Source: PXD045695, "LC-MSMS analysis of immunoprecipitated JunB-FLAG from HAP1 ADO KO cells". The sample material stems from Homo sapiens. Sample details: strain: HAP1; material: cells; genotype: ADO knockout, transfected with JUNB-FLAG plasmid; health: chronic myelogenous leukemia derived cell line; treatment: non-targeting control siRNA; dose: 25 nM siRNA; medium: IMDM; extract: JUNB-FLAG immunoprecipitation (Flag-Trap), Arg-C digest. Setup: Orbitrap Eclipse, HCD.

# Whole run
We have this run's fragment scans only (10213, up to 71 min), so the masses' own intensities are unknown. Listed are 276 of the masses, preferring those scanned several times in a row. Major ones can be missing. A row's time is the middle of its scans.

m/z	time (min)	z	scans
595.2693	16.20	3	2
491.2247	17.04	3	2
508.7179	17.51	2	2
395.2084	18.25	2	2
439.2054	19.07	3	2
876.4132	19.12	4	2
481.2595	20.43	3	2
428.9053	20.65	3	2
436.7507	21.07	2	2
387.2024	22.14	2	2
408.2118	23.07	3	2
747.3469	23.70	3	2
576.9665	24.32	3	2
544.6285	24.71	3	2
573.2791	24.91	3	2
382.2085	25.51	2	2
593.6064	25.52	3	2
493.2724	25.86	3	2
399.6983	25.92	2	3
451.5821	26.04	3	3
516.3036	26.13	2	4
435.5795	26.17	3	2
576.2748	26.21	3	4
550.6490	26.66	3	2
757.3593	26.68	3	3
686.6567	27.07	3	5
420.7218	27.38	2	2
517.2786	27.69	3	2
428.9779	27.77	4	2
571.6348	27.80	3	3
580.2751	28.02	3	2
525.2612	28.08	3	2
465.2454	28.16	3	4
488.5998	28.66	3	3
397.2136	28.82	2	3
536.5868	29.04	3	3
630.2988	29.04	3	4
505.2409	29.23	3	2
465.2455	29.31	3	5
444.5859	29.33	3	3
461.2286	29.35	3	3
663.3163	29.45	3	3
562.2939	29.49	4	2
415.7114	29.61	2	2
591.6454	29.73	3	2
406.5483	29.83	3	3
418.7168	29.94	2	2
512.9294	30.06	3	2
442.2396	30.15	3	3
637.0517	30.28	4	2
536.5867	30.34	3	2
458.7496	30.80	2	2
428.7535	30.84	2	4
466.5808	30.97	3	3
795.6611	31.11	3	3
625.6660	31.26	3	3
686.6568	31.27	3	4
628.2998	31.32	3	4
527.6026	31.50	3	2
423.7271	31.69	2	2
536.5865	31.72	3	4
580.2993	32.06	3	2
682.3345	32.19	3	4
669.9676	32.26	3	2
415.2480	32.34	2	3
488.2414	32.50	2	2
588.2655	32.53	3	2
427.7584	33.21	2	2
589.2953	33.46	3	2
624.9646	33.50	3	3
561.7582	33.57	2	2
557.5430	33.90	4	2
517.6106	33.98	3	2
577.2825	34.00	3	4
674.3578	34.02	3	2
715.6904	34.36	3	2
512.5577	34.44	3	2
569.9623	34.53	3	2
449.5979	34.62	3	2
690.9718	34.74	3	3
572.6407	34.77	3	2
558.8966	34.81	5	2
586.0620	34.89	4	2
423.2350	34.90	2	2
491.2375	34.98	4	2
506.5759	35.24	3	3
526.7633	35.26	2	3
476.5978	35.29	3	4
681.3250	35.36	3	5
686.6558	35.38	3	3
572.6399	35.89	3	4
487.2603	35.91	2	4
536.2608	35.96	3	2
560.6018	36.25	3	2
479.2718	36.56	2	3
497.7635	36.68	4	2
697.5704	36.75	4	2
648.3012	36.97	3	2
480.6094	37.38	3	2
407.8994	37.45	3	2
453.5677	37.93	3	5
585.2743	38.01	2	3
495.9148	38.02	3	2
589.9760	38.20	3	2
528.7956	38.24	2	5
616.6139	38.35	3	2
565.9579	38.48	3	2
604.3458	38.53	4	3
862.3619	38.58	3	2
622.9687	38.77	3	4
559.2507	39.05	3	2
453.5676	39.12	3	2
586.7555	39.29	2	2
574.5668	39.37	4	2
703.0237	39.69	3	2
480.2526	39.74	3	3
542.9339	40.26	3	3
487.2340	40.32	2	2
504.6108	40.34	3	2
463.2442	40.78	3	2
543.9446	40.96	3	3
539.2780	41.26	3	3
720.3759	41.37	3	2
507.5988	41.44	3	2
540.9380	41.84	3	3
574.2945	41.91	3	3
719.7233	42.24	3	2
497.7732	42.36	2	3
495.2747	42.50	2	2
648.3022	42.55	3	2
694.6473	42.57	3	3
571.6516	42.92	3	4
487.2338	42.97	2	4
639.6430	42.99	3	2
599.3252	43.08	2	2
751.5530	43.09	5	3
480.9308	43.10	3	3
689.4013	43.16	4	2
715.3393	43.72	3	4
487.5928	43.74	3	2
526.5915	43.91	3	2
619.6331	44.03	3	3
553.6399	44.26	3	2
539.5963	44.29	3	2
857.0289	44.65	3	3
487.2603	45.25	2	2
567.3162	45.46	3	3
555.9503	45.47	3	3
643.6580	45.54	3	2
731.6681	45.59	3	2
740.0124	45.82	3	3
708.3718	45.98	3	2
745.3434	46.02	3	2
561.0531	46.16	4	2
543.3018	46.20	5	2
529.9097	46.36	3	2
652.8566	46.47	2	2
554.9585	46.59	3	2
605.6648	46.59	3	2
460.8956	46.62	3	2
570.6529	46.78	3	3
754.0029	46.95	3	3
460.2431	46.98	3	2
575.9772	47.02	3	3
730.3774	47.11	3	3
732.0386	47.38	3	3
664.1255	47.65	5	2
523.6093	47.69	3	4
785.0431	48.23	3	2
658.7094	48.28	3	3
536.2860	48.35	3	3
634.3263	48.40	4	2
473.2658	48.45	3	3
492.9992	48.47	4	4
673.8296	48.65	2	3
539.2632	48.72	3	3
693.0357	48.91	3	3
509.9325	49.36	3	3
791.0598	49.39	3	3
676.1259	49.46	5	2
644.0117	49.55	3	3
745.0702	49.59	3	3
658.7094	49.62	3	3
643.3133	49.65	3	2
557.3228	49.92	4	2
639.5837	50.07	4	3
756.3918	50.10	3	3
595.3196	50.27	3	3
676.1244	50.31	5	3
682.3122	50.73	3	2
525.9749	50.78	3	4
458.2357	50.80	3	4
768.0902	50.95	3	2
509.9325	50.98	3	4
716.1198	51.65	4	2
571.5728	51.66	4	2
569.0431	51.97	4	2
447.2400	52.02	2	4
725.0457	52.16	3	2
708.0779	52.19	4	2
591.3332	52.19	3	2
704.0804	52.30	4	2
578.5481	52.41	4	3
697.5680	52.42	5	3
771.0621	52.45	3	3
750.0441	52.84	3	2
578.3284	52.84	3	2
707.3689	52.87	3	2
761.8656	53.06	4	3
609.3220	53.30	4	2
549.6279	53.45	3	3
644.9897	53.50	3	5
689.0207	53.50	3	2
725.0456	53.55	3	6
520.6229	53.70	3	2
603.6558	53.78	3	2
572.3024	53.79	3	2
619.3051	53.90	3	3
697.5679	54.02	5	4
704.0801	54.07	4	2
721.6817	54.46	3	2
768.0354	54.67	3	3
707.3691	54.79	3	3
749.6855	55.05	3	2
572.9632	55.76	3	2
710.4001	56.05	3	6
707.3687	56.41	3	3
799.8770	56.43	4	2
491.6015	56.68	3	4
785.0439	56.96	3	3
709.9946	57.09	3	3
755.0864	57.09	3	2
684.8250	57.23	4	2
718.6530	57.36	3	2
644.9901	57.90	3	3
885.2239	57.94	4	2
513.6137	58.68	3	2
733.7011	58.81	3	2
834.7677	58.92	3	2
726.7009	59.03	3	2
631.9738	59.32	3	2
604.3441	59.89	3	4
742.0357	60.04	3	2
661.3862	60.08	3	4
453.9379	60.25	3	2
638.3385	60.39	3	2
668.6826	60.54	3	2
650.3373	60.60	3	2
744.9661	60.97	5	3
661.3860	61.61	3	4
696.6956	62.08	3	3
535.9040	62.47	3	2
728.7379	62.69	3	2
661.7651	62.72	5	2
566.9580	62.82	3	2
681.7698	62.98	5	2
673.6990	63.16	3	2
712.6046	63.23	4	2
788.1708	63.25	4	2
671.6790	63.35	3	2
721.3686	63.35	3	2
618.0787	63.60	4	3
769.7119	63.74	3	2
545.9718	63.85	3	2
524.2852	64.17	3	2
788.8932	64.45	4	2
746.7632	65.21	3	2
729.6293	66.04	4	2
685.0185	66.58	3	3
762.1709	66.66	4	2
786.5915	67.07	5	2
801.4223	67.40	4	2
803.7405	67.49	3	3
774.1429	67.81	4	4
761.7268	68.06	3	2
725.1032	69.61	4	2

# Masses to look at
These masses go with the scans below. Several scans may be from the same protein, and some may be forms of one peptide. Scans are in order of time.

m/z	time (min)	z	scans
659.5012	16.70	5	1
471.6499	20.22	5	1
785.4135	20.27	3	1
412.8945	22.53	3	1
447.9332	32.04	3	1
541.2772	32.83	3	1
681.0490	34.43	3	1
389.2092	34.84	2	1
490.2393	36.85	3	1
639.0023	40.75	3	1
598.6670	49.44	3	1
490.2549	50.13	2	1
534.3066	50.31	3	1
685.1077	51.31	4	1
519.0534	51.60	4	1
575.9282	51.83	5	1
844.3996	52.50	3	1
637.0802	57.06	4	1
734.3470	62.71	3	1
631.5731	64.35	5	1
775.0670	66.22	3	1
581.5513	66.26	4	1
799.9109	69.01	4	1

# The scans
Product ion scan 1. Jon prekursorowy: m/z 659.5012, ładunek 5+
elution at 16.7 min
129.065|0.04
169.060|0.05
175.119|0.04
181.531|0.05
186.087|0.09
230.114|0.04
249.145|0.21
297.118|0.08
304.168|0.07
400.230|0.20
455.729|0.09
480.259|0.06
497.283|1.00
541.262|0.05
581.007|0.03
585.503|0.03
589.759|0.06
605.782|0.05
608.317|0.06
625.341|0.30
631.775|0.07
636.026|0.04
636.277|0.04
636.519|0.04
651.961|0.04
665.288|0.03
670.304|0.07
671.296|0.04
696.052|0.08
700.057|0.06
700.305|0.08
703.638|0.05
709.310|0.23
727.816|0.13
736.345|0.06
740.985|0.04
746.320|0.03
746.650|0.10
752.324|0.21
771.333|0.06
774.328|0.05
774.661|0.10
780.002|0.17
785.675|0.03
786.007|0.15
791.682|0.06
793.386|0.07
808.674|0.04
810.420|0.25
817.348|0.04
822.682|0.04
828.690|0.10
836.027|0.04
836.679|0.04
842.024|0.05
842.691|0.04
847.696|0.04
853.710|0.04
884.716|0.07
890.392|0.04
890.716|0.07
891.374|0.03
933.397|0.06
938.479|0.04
Call: QRQPREDGNEEDKENQGDETQGQQPPQR
Reliability: confident, 99%
Lower-ranked matches: none in contention
From: Y-box-binding protein 1 (YBX1, P67809)
What each peak is: 497.283 (y4); 625.341 (y5); 810.420 (y7); 709.310 (b18^3+); 752.324 (b19^3+); 249.145 (y4^2+); 400.230 (y3); 786.007 (b20^3+); 727.816 (b12^2+); 828.690 (b21^3+); 186.087 (internal QG); 455.729 (b7^2+); 793.386 (y7-NH3); 670.304 (b11^2+); 608.317 (y5-NH3); 480.259 (y4-NH3); 605.782 (b10^2+); 541.262 (b9^2+); 651.961 (b16^3+); 847.696 (b22^3+); 938.479 (y8); 175.119 (y1); 890.392 (b23^3+); 230.114 (internal TQ)

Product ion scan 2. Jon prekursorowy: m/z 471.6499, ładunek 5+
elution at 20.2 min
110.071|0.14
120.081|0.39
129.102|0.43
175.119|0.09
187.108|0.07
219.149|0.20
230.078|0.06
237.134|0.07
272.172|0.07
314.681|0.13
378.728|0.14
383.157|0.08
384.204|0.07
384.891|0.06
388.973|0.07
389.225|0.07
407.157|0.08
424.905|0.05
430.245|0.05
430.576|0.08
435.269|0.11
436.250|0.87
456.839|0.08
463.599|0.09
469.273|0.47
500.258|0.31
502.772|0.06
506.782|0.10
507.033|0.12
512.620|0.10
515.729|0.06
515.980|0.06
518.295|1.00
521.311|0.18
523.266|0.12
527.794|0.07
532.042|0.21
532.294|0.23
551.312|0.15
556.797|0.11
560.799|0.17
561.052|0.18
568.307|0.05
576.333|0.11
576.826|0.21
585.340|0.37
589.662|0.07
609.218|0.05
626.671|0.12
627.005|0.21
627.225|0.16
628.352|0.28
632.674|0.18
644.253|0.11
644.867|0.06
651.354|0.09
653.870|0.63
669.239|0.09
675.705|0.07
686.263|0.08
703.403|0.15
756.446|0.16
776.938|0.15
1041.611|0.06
Call: NDTKEDVFVHQTAIKKNNPR
Reliability: confident, 99%
Lower-ranked matches: none in contention
From: Y-box-binding protein 1 (YBX1, P67809) (or a close relative)
What each peak is: 518.295 (y13^3+); 436.250 (y11^3+); 653.870 (y11^2+); 469.273 (y12^3+); 120.081 (immonium F); 585.340 (y10^2+); 500.258 (y4); 628.352 (y5); 576.826 (y10-NH3^2+); 632.674 (y16^3+); 521.311 (y9^2+); 756.446 (y6); 776.938 (y13^2+); 703.403 (y12^2+); 551.312 (y14^3+); 378.728 (y6^2+); 110.071 (immonium H); 314.681 (y5^2+); 435.269 (y7^2+); 576.333 (y10-H2O^2+); 175.119 (y1); 686.263 (b6-NH3); 589.662 (y15^3+); 272.172 (y2); 384.204 (internal FVH); 237.134 (internal VH); 1041.611 (y9); 644.867 (y11-H2O^2+); 230.078 (b2)

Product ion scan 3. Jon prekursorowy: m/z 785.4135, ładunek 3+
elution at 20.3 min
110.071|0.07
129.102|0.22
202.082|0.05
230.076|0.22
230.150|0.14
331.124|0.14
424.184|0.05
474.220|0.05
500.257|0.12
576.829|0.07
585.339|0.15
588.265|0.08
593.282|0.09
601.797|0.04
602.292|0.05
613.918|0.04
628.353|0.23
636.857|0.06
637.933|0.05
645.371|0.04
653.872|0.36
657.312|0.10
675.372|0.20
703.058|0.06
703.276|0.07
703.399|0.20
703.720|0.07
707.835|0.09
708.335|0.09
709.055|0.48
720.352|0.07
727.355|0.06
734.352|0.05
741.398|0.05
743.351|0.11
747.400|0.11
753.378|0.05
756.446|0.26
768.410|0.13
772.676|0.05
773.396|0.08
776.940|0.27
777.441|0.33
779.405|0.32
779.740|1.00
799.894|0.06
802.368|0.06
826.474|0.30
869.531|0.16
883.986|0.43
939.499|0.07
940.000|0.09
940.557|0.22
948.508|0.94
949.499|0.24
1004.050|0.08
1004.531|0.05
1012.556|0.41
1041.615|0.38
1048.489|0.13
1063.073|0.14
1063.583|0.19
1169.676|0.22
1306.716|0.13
The same neutral mass as scan 2, in a different charge state and at about the same time. Shared peaks include that scan's y4, y5, y6, y9, y10^2+, y11^2+, y12^2+ and y13^2+.
Call: NDTKEDVFVHQTAIKKNNPR
Reliability: confident, 99%
Lower-ranked matches: none in contention
From: Y-box-binding protein 1 (YBX1, P67809) (or a close relative)
What each peak is: 779.740 (parent-NH3^3+); 948.508 (y16^2+); 709.055 (y18^3+); 883.986 (y15^2+); 1012.556 (y17^2+); 1041.615 (y9); 653.872 (y11^2+); 777.441 (y13^2+ isotope); 779.405 (parent-H2O^3+); 826.474 (y14^2+); 776.940 (y13^2+); 756.446 (y6); 628.353 (y5); 1169.676 (y10); 230.076 (b2); 940.557 (y8); 703.399 (y12^2+); 675.372 (y17^3+); 1063.583 (y18^2+ isotope); 869.531 (y7); 585.339 (y10^2+); 331.124 (b3); 1063.073 (y18^2+); 230.150 (internal TK); 1306.716 (y11); 1048.489 (b9); 500.257 (y4); 743.351 (b13^2+); 747.400 (y19^3+); 657.312 (b11^2+); 940.000 (y16-NH3^2+); 593.282 (b10^2+); 708.335 (b12^2+ isotope); 707.835 (b12^2+); 1004.050 (y17-NH3^2+); 588.265 (b5); 576.829 (y10-NH3^2+); 110.071 (immonium H); 939.499 (y16-H2O^2+); 802.368 (b7); 799.894 (b14^2+); 734.352 (b13-H2O^2+); 202.082 (a2); 474.220 (internal DTKE)

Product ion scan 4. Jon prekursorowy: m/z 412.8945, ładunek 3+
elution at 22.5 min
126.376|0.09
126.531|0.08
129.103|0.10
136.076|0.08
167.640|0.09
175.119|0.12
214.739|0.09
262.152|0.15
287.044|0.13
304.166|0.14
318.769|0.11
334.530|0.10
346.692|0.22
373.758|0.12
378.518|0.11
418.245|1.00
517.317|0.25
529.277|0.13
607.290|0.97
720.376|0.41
Call: YARSEIVGVSR
Reliability: confident, 99%
Lower-ranked matches: none in contention
From: Plakophilin-2 (PKP2, Q99959)
What each peak is: 418.245 (y4); 607.290 (b5); 720.376 (b6); 517.317 (y5); 262.152 (y2); 175.119 (y1); 136.076 (immonium Y)

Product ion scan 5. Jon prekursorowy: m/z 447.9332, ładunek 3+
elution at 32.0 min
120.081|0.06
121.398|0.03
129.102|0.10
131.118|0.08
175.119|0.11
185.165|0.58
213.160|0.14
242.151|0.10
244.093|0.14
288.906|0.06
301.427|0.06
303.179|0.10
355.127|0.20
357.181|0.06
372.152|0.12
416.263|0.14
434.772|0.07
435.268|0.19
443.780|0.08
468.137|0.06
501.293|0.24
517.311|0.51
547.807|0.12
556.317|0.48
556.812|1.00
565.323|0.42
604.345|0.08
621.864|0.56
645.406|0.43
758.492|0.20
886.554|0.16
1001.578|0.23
Call: VLQDQLKTLQR
Reliability: confident, 99%
Lower-ranked matches: none in contention
From: Golgi membrane protein 1 (GOLM1, Q8NBJ4)
What each peak is: 556.812 (y9-NH3^2+); 185.165 (a2); 621.864 (y10^2+); 517.311 (y4); 556.317 (y9-H2O^2+); 645.406 (y5); 565.323 (y9^2+); 501.293 (y8^2+); 1001.578 (y8); 758.492 (y6); 435.268 (y7-NH3^2+); 886.554 (y7); 244.093 (internal QD); 416.263 (y3); 213.160 (b2); 372.152 (internal QDQ); 175.119 (y1); 242.151 (internal LQ); 303.179 (y2); 443.780 (y7^2+); 434.772 (y7-H2O^2+); 357.181 (internal LQD)

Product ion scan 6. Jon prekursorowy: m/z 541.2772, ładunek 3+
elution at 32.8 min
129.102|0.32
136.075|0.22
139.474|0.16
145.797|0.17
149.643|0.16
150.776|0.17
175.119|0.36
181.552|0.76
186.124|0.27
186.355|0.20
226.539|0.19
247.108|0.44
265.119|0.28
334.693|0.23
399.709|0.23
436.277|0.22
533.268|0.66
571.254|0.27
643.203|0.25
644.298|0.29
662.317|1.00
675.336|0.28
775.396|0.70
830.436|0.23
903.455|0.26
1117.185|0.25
Call: no confident match

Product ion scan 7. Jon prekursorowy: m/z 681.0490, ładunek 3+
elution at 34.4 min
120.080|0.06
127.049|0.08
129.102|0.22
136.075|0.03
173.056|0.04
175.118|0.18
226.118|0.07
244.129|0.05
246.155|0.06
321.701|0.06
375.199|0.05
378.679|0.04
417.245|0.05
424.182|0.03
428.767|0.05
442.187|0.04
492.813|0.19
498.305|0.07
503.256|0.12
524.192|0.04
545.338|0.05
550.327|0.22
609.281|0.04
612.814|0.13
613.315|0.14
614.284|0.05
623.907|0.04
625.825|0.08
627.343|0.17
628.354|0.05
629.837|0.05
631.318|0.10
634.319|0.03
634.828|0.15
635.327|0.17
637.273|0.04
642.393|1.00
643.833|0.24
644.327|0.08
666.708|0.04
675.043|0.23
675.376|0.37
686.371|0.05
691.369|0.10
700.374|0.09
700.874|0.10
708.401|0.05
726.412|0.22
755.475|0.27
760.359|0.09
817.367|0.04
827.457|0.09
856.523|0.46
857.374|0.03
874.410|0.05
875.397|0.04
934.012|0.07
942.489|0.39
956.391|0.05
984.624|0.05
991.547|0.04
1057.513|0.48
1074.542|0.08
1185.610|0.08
Call: RLVEEVTDDKTLPKLER
Reliability: confident, 99%
Lower-ranked matches: none in contention
From: Guanosine-3',5'-bis(diphosphate) 3'-pyrophosphohydrolase MESH1 (HDDC3, Q8N4P3)
What each peak is: 642.393 (y5); 1057.513 (b9); 856.523 (y7); 942.489 (b8); 675.376 (parent-NH3^3+); 755.475 (y6); 643.833 (b11^2+); 675.043 (parent-H2O^3+); 726.412 (b6); 550.327 (y9^2+); 492.813 (y8^2+); 175.118 (y1); 635.327 (b11-NH3^2+); 627.343 (b5); 634.828 (b11-H2O^2+); 700.874 (b12^2+ isotope); 691.369 (b12-H2O^2+); 827.457 (b7); 700.374 (b12^2+); 1185.610 (b10); 498.305 (b4); 934.012 (b16^2+); 321.701 (y5^2+); 417.245 (y3); 708.401 (b6-H2O); 244.129 (internal DK); 545.338 (y4); 428.767 (y7^2+); 984.624 (y8)

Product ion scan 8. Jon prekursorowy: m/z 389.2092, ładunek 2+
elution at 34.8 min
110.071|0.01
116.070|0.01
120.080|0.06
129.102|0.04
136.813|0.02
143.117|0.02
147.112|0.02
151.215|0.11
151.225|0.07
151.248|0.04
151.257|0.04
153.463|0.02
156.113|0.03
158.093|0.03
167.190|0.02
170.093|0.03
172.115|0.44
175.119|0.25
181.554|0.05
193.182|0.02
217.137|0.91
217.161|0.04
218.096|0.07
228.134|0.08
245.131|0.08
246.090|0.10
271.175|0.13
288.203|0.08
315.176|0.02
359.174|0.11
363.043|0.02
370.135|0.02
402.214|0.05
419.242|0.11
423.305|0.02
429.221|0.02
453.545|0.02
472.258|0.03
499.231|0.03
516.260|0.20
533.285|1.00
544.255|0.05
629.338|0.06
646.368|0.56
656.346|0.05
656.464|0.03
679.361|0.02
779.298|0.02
Call: unknown

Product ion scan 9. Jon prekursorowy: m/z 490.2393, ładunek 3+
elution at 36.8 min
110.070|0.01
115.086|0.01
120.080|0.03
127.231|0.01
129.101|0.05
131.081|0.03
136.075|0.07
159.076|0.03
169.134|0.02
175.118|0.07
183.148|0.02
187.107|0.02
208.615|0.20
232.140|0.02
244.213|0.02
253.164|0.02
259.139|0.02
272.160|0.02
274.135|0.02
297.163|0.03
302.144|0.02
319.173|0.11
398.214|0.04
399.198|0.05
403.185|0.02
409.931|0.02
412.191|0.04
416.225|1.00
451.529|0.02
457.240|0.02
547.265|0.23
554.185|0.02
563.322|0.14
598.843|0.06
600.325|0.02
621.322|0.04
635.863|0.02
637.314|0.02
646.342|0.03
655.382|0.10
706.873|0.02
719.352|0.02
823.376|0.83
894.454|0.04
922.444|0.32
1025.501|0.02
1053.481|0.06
Call: LRYGMSDVMPSGR
Reliability: confident, 99%
Lower-ranked matches: none in contention
From: Pumilio homolog 1 (PUM1, Q14671)
What each peak is: 416.225 (y4); 823.376 (b7); 922.444 (b8); 547.265 (y5); 208.615 (y4^2+); 319.173 (y3); 175.118 (y1); 136.075 (immonium Y); 1053.481 (b9); 399.198 (y4-NH3); 894.454 (a8); 621.322 (b5); 398.214 (y4-H2O); 412.191 (b7^2+); 646.342 (y6); 274.135 (y5^2+); 253.164 (b2-NH3); 232.140 (y2); 302.144 (y3-NH3); 403.185 (b7-H2O^2+)

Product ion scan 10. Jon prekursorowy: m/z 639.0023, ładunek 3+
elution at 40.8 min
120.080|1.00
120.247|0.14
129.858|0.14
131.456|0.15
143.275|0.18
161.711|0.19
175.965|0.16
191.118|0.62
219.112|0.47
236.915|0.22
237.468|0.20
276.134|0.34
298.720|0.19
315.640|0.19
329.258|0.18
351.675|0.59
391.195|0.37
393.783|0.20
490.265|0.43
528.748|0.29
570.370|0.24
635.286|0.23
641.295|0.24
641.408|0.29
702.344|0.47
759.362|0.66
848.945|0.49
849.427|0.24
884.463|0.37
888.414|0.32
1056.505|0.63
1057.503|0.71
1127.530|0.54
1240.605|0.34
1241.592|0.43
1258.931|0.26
Call: FAGASIKIAPAEGPDVSER
Reliability: confident, 99%
Lower-ranked matches: none in contention
From: Insulin-like growth factor 2 mRNA-binding protein 2 (IGF2BP2, Q9Y6M1)
What each peak is: 120.080 (immonium F); 1057.503 (y10 isotope); 759.362 (y7); 1056.505 (y10); 191.118 (a2); 351.675 (y6^2+); 1127.530 (y11); 848.945 (y17^2+); 702.344 (y6); 219.112 (b2); 490.265 (y4); 884.463 (y18^2+); 391.195 (y3); 1240.605 (y12); 276.134 (b3); 888.414 (y8); 528.748 (y10^2+)

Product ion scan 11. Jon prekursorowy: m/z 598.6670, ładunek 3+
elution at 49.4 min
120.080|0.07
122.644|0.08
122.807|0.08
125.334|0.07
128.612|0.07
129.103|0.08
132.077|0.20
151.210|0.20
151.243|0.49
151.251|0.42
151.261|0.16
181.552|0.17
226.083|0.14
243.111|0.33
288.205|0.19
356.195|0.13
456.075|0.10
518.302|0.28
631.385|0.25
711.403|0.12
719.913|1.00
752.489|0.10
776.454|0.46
Call: NQIPRTPENLITEIR
Reliability: probable, 90%
Lower-ranked matches: none in contention
From: HAUS augmin-like complex subunit 6 (HAUS6, Q7Z4H7)
What each peak is: 719.913 (y12^2+); 776.454 (y13^2+); 243.111 (b2); 518.302 (y4); 631.385 (y5); 288.205 (y2); 226.083 (b2-NH3); 356.195 (b3); 711.403 (y12-NH3^2+)

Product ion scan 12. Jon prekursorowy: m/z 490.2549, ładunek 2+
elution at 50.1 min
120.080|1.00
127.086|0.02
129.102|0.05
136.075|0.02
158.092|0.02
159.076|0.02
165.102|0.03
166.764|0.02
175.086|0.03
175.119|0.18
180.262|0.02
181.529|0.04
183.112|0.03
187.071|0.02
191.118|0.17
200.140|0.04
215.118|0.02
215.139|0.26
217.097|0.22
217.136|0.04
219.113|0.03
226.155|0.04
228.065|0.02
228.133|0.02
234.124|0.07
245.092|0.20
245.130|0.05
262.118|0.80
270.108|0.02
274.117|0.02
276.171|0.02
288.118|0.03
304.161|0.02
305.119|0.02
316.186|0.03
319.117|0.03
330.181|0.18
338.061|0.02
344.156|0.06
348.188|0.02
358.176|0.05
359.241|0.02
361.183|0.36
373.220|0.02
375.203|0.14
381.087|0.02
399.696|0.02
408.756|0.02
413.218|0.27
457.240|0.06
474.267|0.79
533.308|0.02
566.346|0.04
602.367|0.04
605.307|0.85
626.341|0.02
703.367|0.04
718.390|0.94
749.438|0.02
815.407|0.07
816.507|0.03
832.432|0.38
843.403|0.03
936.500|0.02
Call: FNLMLGER
Reliability: confident, 99%
Lower-ranked matches: none in contention
From: Tubulin--tyrosine ligase (TTL, Q8NG68)
What each peak is: 120.080 (immonium F); 718.390 (y6); 605.307 (y5); 262.118 (b2); 474.267 (y4); 832.432 (y7); 361.183 (y3); 245.092 (b2-NH3); 175.119 (y1); 375.203 (b3); 234.124 (a2); 815.407 (y7-NH3); 457.240 (y4-NH3); 344.156 (y3-NH3); 245.130 (internal LM); 358.176 (b3-NH3); 200.140 (internal NL-CO); 217.136 (internal LM-CO); 228.133 (internal NL); 187.071 (internal GE); 158.092 (y1-NH3); 304.161 (y2); 159.076 (internal GE-CO)

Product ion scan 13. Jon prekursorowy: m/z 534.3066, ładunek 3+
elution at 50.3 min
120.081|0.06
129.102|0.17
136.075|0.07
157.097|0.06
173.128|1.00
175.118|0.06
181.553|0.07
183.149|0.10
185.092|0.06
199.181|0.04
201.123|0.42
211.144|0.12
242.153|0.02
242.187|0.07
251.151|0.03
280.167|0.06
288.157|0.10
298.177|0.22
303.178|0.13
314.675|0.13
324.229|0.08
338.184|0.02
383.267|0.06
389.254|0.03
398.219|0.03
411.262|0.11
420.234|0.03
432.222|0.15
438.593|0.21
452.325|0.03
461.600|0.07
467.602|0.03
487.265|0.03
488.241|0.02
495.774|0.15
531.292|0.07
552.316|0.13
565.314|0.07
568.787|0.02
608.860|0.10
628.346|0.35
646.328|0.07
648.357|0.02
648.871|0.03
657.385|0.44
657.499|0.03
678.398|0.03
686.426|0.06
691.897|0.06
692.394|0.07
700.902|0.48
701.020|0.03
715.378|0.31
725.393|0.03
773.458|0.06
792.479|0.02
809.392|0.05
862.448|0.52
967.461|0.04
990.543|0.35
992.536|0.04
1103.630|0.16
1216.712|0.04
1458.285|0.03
Call: SLSPLIKFSPVEQR
Reliability: confident, 99%
Lower-ranked matches: none in contention
From: HAUS augmin-like complex subunit 6 (HAUS6, Q7Z4H7)
What each peak is: 173.128 (a2); 862.448 (y7); 700.902 (y12^2+); 657.385 (y11^2+); 201.123 (b2); 628.346 (y5); 990.543 (y8); 715.378 (y6); 298.177 (internal LSP); 438.593 (y11^3+); 1103.630 (y9); 432.222 (y3); 495.774 (y8^2+); 552.316 (y9^2+); 314.675 (y5^2+); 303.178 (y2); 211.144 (internal PL); 411.262 (internal LSPL); 608.860 (y10^2+); 183.149 (internal PL-CO); 288.157 (b3); 324.229 (internal PLI); 531.292 (y4); 242.187 (internal IK); 692.394 (y12-NH3^2+); 280.167 (internal LSP-H2O); 175.118 (y1); 686.426 (internal PLIKFS); 185.092 (internal SP); 120.081 (immonium F); 691.897 (y12-H2O^2+); 157.097 (internal SP-CO); 1216.712 (y10); 487.265 (y8-NH3^2+); 467.602 (y12^3+); 389.254 (internal IKF); 648.871 (y11-NH3^2+); 452.325 (internal PLIK)

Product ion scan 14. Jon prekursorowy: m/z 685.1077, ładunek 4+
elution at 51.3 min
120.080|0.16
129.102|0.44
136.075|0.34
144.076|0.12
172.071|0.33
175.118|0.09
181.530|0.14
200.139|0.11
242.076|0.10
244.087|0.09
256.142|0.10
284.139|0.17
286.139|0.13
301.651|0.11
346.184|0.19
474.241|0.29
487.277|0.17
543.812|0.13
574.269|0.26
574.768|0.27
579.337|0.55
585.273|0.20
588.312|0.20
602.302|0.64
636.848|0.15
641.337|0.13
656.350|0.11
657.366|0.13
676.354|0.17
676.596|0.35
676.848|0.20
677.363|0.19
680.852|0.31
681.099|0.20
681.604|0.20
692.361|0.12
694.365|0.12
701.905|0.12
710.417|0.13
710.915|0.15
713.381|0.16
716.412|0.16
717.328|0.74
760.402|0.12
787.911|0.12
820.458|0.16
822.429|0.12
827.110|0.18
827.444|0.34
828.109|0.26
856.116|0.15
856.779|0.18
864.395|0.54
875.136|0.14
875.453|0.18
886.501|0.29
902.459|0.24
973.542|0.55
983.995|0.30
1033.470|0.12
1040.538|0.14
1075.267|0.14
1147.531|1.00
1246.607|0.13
Call: NGSSLAKIYTEAKKVPWFDQQNGR
Reliability: confident, 99%
Lower-ranked matches: none in contention
From: Histone H1.10 (H1-10, Q92522)
What each peak is: 1147.531 (y9); 717.328 (y6); 602.302 (y5); 864.395 (y7); 827.444 (y21^3+ isotope); 136.075 (immonium Y); 172.071 (b2); 680.852 (parent-NH3^4+); 983.995 (y16^2+); 474.241 (y4); 574.768 (y9^2+ isotope); 574.269 (y9^2+); 902.459 (y15^2+); 585.273 (y5-NH3); 681.099 (parent-NH3^4+ isotope); 346.184 (y3); 827.110 (y21^3+); 284.139 (internal PW); 120.080 (immonium F); 856.116 (y22^3+); 875.136 (y23^3+); 1040.538 (y17^2+); 1246.607 (y10); 760.402 (y19^3+); 144.076 (a2); 301.651 (y5^2+); 200.139 (internal AK); 242.076 (b3-NH3); 175.118 (y1)

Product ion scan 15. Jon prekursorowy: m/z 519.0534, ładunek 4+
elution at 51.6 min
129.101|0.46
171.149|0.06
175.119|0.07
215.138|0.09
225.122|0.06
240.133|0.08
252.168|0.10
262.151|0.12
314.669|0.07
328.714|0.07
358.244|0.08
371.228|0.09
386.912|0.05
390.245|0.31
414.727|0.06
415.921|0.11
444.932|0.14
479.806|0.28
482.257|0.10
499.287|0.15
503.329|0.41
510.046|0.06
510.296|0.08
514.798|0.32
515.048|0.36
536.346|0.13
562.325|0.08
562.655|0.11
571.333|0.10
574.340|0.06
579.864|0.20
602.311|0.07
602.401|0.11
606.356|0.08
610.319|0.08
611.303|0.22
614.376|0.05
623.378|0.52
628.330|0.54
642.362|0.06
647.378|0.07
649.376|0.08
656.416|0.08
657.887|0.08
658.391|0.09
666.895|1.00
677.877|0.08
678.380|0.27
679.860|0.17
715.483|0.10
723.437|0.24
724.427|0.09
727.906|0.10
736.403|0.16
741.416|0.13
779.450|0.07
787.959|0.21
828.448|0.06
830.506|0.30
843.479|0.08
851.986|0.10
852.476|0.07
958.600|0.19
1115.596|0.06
Call: KELQELSSSIKDLVLKSR
Reliability: confident, 99%
Lower-ranked matches: none in contention
From: E3 UFM1-protein ligase 1 (UFL1, O94874)
What each peak is: 666.895 (y12^2+); 628.330 (b5); 623.378 (y11^2+); 503.329 (y4); 515.048 (parent-NH3^4+ isotope); 514.798 (parent-NH3^4+); 390.245 (y3); 830.506 (y7); 479.806 (y8^2+); 723.437 (y13^2+); 611.303 (b5-NH3); 787.959 (y14^2+); 579.864 (y10^2+); 958.600 (y8); 679.860 (b12^2+); 736.403 (b13^2+); 499.287 (b4); 444.932 (y12^3+); 741.416 (b6); 536.346 (y9^2+); 262.151 (y2); 602.401 (y5); 415.921 (y11^3+); 851.986 (y15^2+); 482.257 (b4-NH3); 252.168 (y4^2+); 715.483 (y6); 371.228 (b3); 658.391 (y12-H2O^2+ isotope); 657.887 (y12-H2O^2+); 240.133 (b2-H2O); 843.479 (y15-NH3^2+); 358.244 (y6^2+); 610.319 (b5-H2O); 175.119 (y1); 314.669 (b5^2+); 779.450 (y14-NH3^2+); 1115.596 (b10); 828.448 (b7); 414.727 (b7^2+); 614.376 (y11-H2O^2+); 386.912 (y10^3+)

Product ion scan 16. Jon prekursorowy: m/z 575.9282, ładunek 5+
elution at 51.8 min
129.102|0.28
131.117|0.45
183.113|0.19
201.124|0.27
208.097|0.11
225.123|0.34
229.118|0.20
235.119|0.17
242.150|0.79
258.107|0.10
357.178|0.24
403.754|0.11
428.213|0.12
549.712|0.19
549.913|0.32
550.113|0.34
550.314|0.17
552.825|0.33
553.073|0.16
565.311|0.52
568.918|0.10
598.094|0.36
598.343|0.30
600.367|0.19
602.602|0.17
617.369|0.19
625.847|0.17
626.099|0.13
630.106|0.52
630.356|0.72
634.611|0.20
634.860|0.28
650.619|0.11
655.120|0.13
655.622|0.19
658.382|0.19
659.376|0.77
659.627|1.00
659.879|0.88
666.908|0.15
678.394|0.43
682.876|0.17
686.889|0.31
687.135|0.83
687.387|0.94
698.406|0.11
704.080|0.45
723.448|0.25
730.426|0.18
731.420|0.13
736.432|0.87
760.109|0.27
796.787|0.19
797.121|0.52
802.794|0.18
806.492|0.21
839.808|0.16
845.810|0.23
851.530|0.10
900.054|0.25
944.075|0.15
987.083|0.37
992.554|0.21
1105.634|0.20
Call: LQVEQAPHSSPGAKLVKLADKLYNLR
Reliability: confident, 99%
Lower-ranked matches: none in contention
From: Guanosine-3',5'-bis(diphosphate) 3'-pyrophosphohydrolase MESH1 (HDDC3, Q8N4P3)
What each peak is: 736.432 (y20^3+); 242.150 (b2); 565.311 (y4); 704.080 (y19^3+); 678.394 (y5); 987.083 (y18^2+); 225.123 (b2-NH3); 760.109 (y21^3+); 900.054 (y16^2+); 723.448 (y12^2+); 357.178 (internal QVE); 845.810 (y23^3+); 806.492 (y6); 992.554 (y8); 1105.634 (y9); 617.369 (y10^2+); 658.382 (y18^3+); 600.367 (y16^3+); 802.794 (y22^3+); 666.908 (y11^2+); 428.213 (internal VEQA); 403.754 (y6^2+); 851.530 (y15^2+)

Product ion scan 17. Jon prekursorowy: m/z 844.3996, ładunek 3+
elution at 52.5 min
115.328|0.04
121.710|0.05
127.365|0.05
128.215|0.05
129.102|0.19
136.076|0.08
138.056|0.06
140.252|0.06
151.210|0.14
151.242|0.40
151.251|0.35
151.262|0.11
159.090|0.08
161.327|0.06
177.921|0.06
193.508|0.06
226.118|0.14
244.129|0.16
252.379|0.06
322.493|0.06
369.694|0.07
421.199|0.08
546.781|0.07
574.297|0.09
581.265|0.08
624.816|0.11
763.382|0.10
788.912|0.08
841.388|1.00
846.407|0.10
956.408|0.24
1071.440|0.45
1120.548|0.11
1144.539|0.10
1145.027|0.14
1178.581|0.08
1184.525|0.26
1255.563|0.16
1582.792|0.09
Call: DKWDQYKGVGVALDDPYENYR
Reliability: probable, 90%
Lower-ranked matches: none in contention
From: Calcium homeostasis endoplasmic reticulum protein (CHERP, Q8IWX8)
What each peak is: 841.388 (y6); 1071.440 (y8); 1184.525 (y9); 956.408 (y7); 244.129 (b2); 1255.563 (y10); 226.118 (b2-H2O); 1120.548 (b9); 1144.539 (y19^2+); 159.090 (immonium W); 136.076 (immonium Y); 421.199 (y6^2+); 581.265 (y4)

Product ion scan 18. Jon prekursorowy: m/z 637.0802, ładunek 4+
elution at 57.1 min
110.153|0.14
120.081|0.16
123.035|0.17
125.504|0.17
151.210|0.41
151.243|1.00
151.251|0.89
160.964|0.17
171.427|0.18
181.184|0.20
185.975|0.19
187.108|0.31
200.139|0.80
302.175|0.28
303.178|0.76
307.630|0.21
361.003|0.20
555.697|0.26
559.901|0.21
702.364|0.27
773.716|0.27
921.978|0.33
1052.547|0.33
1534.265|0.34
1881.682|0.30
Call: NIDVFNVEDQKRDTINLLDQR
Reliability: possible, 60%
Lower-ranked matches: none in contention
From: Golgi membrane protein 1 (GOLM1, Q8NBJ4), if the peptide is right
What each peak is: 200.139 (a2); 303.178 (y2); 921.978 (y15^2+); 1052.547 (y17^2+); 120.081 (immonium F)

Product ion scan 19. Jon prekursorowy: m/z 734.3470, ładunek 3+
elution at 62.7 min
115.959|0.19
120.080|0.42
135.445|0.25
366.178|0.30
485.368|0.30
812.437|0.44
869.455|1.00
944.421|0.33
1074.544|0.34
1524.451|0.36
Call: VHEFTGTDGPSGFGFELTFR
Reliability: possible, 60%
Lower-ranked matches: none in contention
From: Suppressor of fused homolog (SUFU, Q9UMX1), if the peptide is right
What each peak is: 869.455 (y7); 812.437 (y6); 120.080 (immonium F); 944.421 (b9); 366.178 (b3)

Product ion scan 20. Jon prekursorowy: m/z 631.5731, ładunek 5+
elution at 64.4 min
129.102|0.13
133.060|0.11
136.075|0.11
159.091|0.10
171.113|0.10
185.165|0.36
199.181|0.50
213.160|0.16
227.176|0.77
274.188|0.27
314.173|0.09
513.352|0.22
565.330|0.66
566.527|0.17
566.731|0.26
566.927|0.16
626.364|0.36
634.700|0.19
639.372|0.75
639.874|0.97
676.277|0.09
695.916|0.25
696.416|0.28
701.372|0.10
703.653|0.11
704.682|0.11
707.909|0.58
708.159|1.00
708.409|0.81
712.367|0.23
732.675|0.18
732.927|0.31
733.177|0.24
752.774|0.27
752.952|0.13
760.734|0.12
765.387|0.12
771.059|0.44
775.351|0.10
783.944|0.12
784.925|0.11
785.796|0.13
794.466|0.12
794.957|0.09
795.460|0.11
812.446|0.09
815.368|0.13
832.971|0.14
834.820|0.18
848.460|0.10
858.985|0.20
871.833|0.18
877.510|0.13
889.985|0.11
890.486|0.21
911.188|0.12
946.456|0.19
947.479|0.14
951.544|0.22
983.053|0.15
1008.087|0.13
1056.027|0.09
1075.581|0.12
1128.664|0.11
Call: ILVPTQFVGAIIGKEGLTIKNITKQTQSR
Reliability: probable, 90%
Lower-ranked matches: none in contention
From: Insulin-like growth factor 2 mRNA-binding protein 2 (IGF2BP2, Q9Y6M1)
What each peak is: 227.176 (b2); 199.181 (a2); 752.774 (y21^3+); 566.731 (y26^5+ isotope); 951.544 (y17^2+); 858.985 (y15^2+); 634.700 (y17^3+); 834.820 (y23^3+); 566.527 (y26^5+); 566.927 (y26^5+ 2nd isotope); 877.510 (y24^3+); 1008.087 (y18^2+); 785.796 (y22^3+); 911.188 (y25^3+); 794.466 (y14^2+); 1075.581 (y9); 1128.664 (y21^2+); 848.460 (y7)

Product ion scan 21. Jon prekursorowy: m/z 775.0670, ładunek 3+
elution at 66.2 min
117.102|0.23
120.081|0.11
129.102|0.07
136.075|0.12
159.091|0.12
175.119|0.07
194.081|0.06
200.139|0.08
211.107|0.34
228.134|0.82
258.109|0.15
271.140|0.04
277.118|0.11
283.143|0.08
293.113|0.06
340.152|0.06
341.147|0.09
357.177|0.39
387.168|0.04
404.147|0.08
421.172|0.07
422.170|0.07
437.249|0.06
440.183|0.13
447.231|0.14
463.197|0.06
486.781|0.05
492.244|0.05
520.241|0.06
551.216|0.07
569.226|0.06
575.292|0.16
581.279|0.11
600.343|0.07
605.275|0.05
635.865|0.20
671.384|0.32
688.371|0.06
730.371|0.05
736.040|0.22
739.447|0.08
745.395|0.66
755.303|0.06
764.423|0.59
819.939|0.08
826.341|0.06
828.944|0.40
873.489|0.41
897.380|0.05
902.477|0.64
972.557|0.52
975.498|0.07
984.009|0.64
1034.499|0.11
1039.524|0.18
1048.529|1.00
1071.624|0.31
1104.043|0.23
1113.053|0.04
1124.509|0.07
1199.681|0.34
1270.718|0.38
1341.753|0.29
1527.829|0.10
Call: VQEYFEWAAQVVKGLQGTNR
Reliability: confident, 99%
Lower-ranked matches: none in contention
From: Guanosine-3',5'-bis(diphosphate) 3'-pyrophosphohydrolase MESH1 (HDDC3, Q8N4P3)
What each peak is: 1048.529 (y18^2+); 228.134 (b2); 745.395 (y7); 902.477 (y16^2+); 984.009 (y17^2+); 764.423 (y14^2+); 972.557 (y9); 873.489 (y8); 828.944 (y15^2+); 357.177 (b3); 1270.718 (y12); 211.107 (b2-NH3); 1199.681 (y11); 671.384 (y13^2+); 1071.624 (y10); 1341.753 (y13); 1104.043 (y19-NH3^2+); 635.865 (y12^2+); 1039.524 (y18-H2O^2+); 575.292 (y5); 258.109 (internal QE); 447.231 (y4); 440.183 (internal EYF); 136.075 (immonium Y); 159.091 (immonium W); 277.118 (internal FE); 120.081 (immonium F); 1527.829 (y14); 200.139 (a2); 819.939 (y15-H2O^2+); 175.119 (y1); 421.172 (internal QEY); 422.170 (internal EYF-H2O); 600.343 (y11^2+); 1124.509 (b9); 975.498 (y17-NH3^2+); 293.113 (internal EY); 688.371 (y6); 569.226 (internal EYFE); 463.197 (internal FEW); 340.152 (b3-NH3); 520.241 (b4); 437.249 (y8^2+); 486.781 (y9^2+); 492.244 (a4); 271.140 (internal AAQ); 387.168 (internal EWA)

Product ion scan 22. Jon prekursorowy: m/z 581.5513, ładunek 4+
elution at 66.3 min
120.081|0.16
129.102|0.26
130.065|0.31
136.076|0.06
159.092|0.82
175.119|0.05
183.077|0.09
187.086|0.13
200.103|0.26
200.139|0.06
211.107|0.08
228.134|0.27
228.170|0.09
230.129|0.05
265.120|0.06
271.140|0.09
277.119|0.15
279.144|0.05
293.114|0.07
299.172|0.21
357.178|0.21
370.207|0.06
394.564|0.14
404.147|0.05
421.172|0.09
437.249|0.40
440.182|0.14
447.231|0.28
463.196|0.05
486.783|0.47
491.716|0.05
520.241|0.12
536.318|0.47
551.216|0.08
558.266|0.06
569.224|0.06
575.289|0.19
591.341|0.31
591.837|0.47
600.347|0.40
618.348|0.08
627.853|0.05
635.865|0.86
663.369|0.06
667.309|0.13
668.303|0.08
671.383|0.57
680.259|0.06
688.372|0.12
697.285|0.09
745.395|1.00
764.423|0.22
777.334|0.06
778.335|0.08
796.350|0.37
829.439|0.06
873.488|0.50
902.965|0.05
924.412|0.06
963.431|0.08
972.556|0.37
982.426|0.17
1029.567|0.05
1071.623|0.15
The same neutral mass as scan 21, in a different charge state and at about the same time. Recurring here: that scan's y8^2+, y9, y9^2+, y10, y11^2+, y12^2+, y13^2+ and y14^2+.
Call: VQEYFEWAAQVVKGLQGTNR
Reliability: confident, 99%
Lower-ranked matches: none in contention
From: Guanosine-3',5'-bis(diphosphate) 3'-pyrophosphohydrolase MESH1 (HDDC3, Q8N4P3)
What each peak is: 745.395 (y7); 635.865 (y12^2+); 159.092 (immonium W); 671.383 (y13^2+); 873.488 (y8); 486.783 (y9^2+); 591.837 (y11-NH3^2+); 536.318 (y10^2+); 437.249 (y8^2+); 600.347 (y11^2+); 972.556 (y9); 796.350 (b6); 591.341 (y11-H2O^2+); 447.231 (y4); 228.134 (b2); 200.103 (internal AQ); 764.423 (y14^2+); 357.178 (b3); 299.172 (internal AQV); 575.289 (y5); 982.426 (b7); 120.081 (immonium F); 1071.623 (y10); 277.119 (internal FE); 440.182 (internal EYF); 667.309 (b5); 520.241 (b4); 688.372 (y6); 228.170 (internal VK); 271.140 (internal AAQ); 421.172 (internal QEY); 211.107 (b2-NH3); 778.335 (b6-H2O); 293.114 (internal EY); 265.120 (internal EY-CO); 200.139 (a2); 370.207 (internal AAQV); 136.076 (immonium Y); 558.266 (y5-NH3); 569.224 (internal EYFE); 175.119 (y1); 463.196 (internal FEW); 279.144 (y5-H2O^2+)

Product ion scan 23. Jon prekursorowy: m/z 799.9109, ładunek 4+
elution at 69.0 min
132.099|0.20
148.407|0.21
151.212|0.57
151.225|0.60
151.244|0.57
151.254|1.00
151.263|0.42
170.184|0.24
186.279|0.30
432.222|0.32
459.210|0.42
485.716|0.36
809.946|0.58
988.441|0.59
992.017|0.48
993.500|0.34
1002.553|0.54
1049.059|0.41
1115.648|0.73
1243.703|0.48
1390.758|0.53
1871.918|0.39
Call: [Acetyl]-MEVKDANSALLSNYEVFQLLTDLKEQR
Reliability: probable, 85%
Lower-ranked matches: MEVK[Acetyl]DANSALLSNYEVFQLLTDLKEQR (unlikely, 5%)
The site of the modification is ambiguous.
From: DNA-directed RNA polymerase III subunit RPC9 (CRCP, O75575)
What each peak is (best match): 1115.648 (y9); 988.441 (b9); 809.946 (y13^2+); 1002.553 (y8); 1390.758 (y11); 1243.703 (y10); 992.017 (y16^2+); 459.210 (b8^2+); 485.716 (b9-H2O^2+); 432.222 (y3)

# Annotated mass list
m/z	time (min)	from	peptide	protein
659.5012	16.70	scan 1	QRQPREDGNEEDKENQGDETQGQQPPQR	YBX1
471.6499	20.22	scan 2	NDTKEDVFVHQTAIKKNNPR	YBX1 (or a close relative)
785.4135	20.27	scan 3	NDTKEDVFVHQTAIKKNNPR	YBX1 (or a close relative)
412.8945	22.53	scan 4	YARSEIVGVSR	PKP2
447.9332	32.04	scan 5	VLQDQLKTLQR	GOLM1
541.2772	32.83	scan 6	unassigned	-
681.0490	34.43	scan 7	RLVEEVTDDKTLPKLER	HDDC3
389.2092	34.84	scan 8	unassigned	-
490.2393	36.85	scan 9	LRYGMSDVMPSGR	PUM1
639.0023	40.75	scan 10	FAGASIKIAPAEGPDVSER	IGF2BP2
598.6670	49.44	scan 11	NQIPRTPENLITEIR	HAUS6
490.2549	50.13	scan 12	FNLMLGER	TTL
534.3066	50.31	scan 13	SLSPLIKFSPVEQR	HAUS6
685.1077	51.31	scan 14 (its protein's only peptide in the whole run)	NGSSLAKIYTEAKKVPWFDQQNGR	H1-10 (rests on one peptide)
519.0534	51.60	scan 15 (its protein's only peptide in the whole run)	KELQELSSSIKDLVLKSR	UFL1 (rests on one peptide)
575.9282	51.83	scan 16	LQVEQAPHSSPGAKLVKLADKLYNLR	HDDC3
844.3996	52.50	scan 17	DKWDQYKGVGVALDDPYENYR	CHERP
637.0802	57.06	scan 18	NIDVFNVEDQKRDTINLLDQR (uncertain)	GOLM1, if the peptide is right
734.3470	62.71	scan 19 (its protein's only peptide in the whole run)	VHEFTGTDGPSGFGFELTFR (uncertain)	SUFU, if the peptide is right (rests on one peptide)
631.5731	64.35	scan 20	ILVPTQFVGAIIGKEGLTIKNITKQTQSR	IGF2BP2
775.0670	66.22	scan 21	VQEYFEWAAQVVKGLQGTNR	HDDC3
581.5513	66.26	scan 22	VQEYFEWAAQVVKGLQGTNR	HDDC3
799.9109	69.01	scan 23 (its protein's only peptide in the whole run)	[Acetyl]-MEVKDANSALLSNYEVFQLLTDLKEQR (site uncertain)	CRCP (rests on one peptide)

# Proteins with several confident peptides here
- Scans 1, 2 and 3: 2 peptides of Y-box-binding protein 1 (YBX1, P67809). These scans cover residues 78-97 and 252-279 of its 324 residues. 1 of the peptides could also come from a close relative.
- Scans 7, 16, 21 and 22: 3 peptides of Guanosine-3',5'-bis(diphosphate) 3'-pyrophosphohydrolase MESH1 (HDDC3, Q8N4P3). These scans cover residues 84-100, 103-128 and 143-162 of its 179 residues.
- Scans 10 and 20: 2 peptides of Insulin-like growth factor 2 mRNA-binding protein 2 (IGF2BP2, Q9Y6M1). These scans cover residues 198-226 and 456-474 of its 599 residues.
- Scans 11 and 13: 2 peptides of HAUS augmin-like complex subunit 6 (HAUS6, Q7Z4H7). These scans cover residues 579-593 and 906-919 of its 955 residues.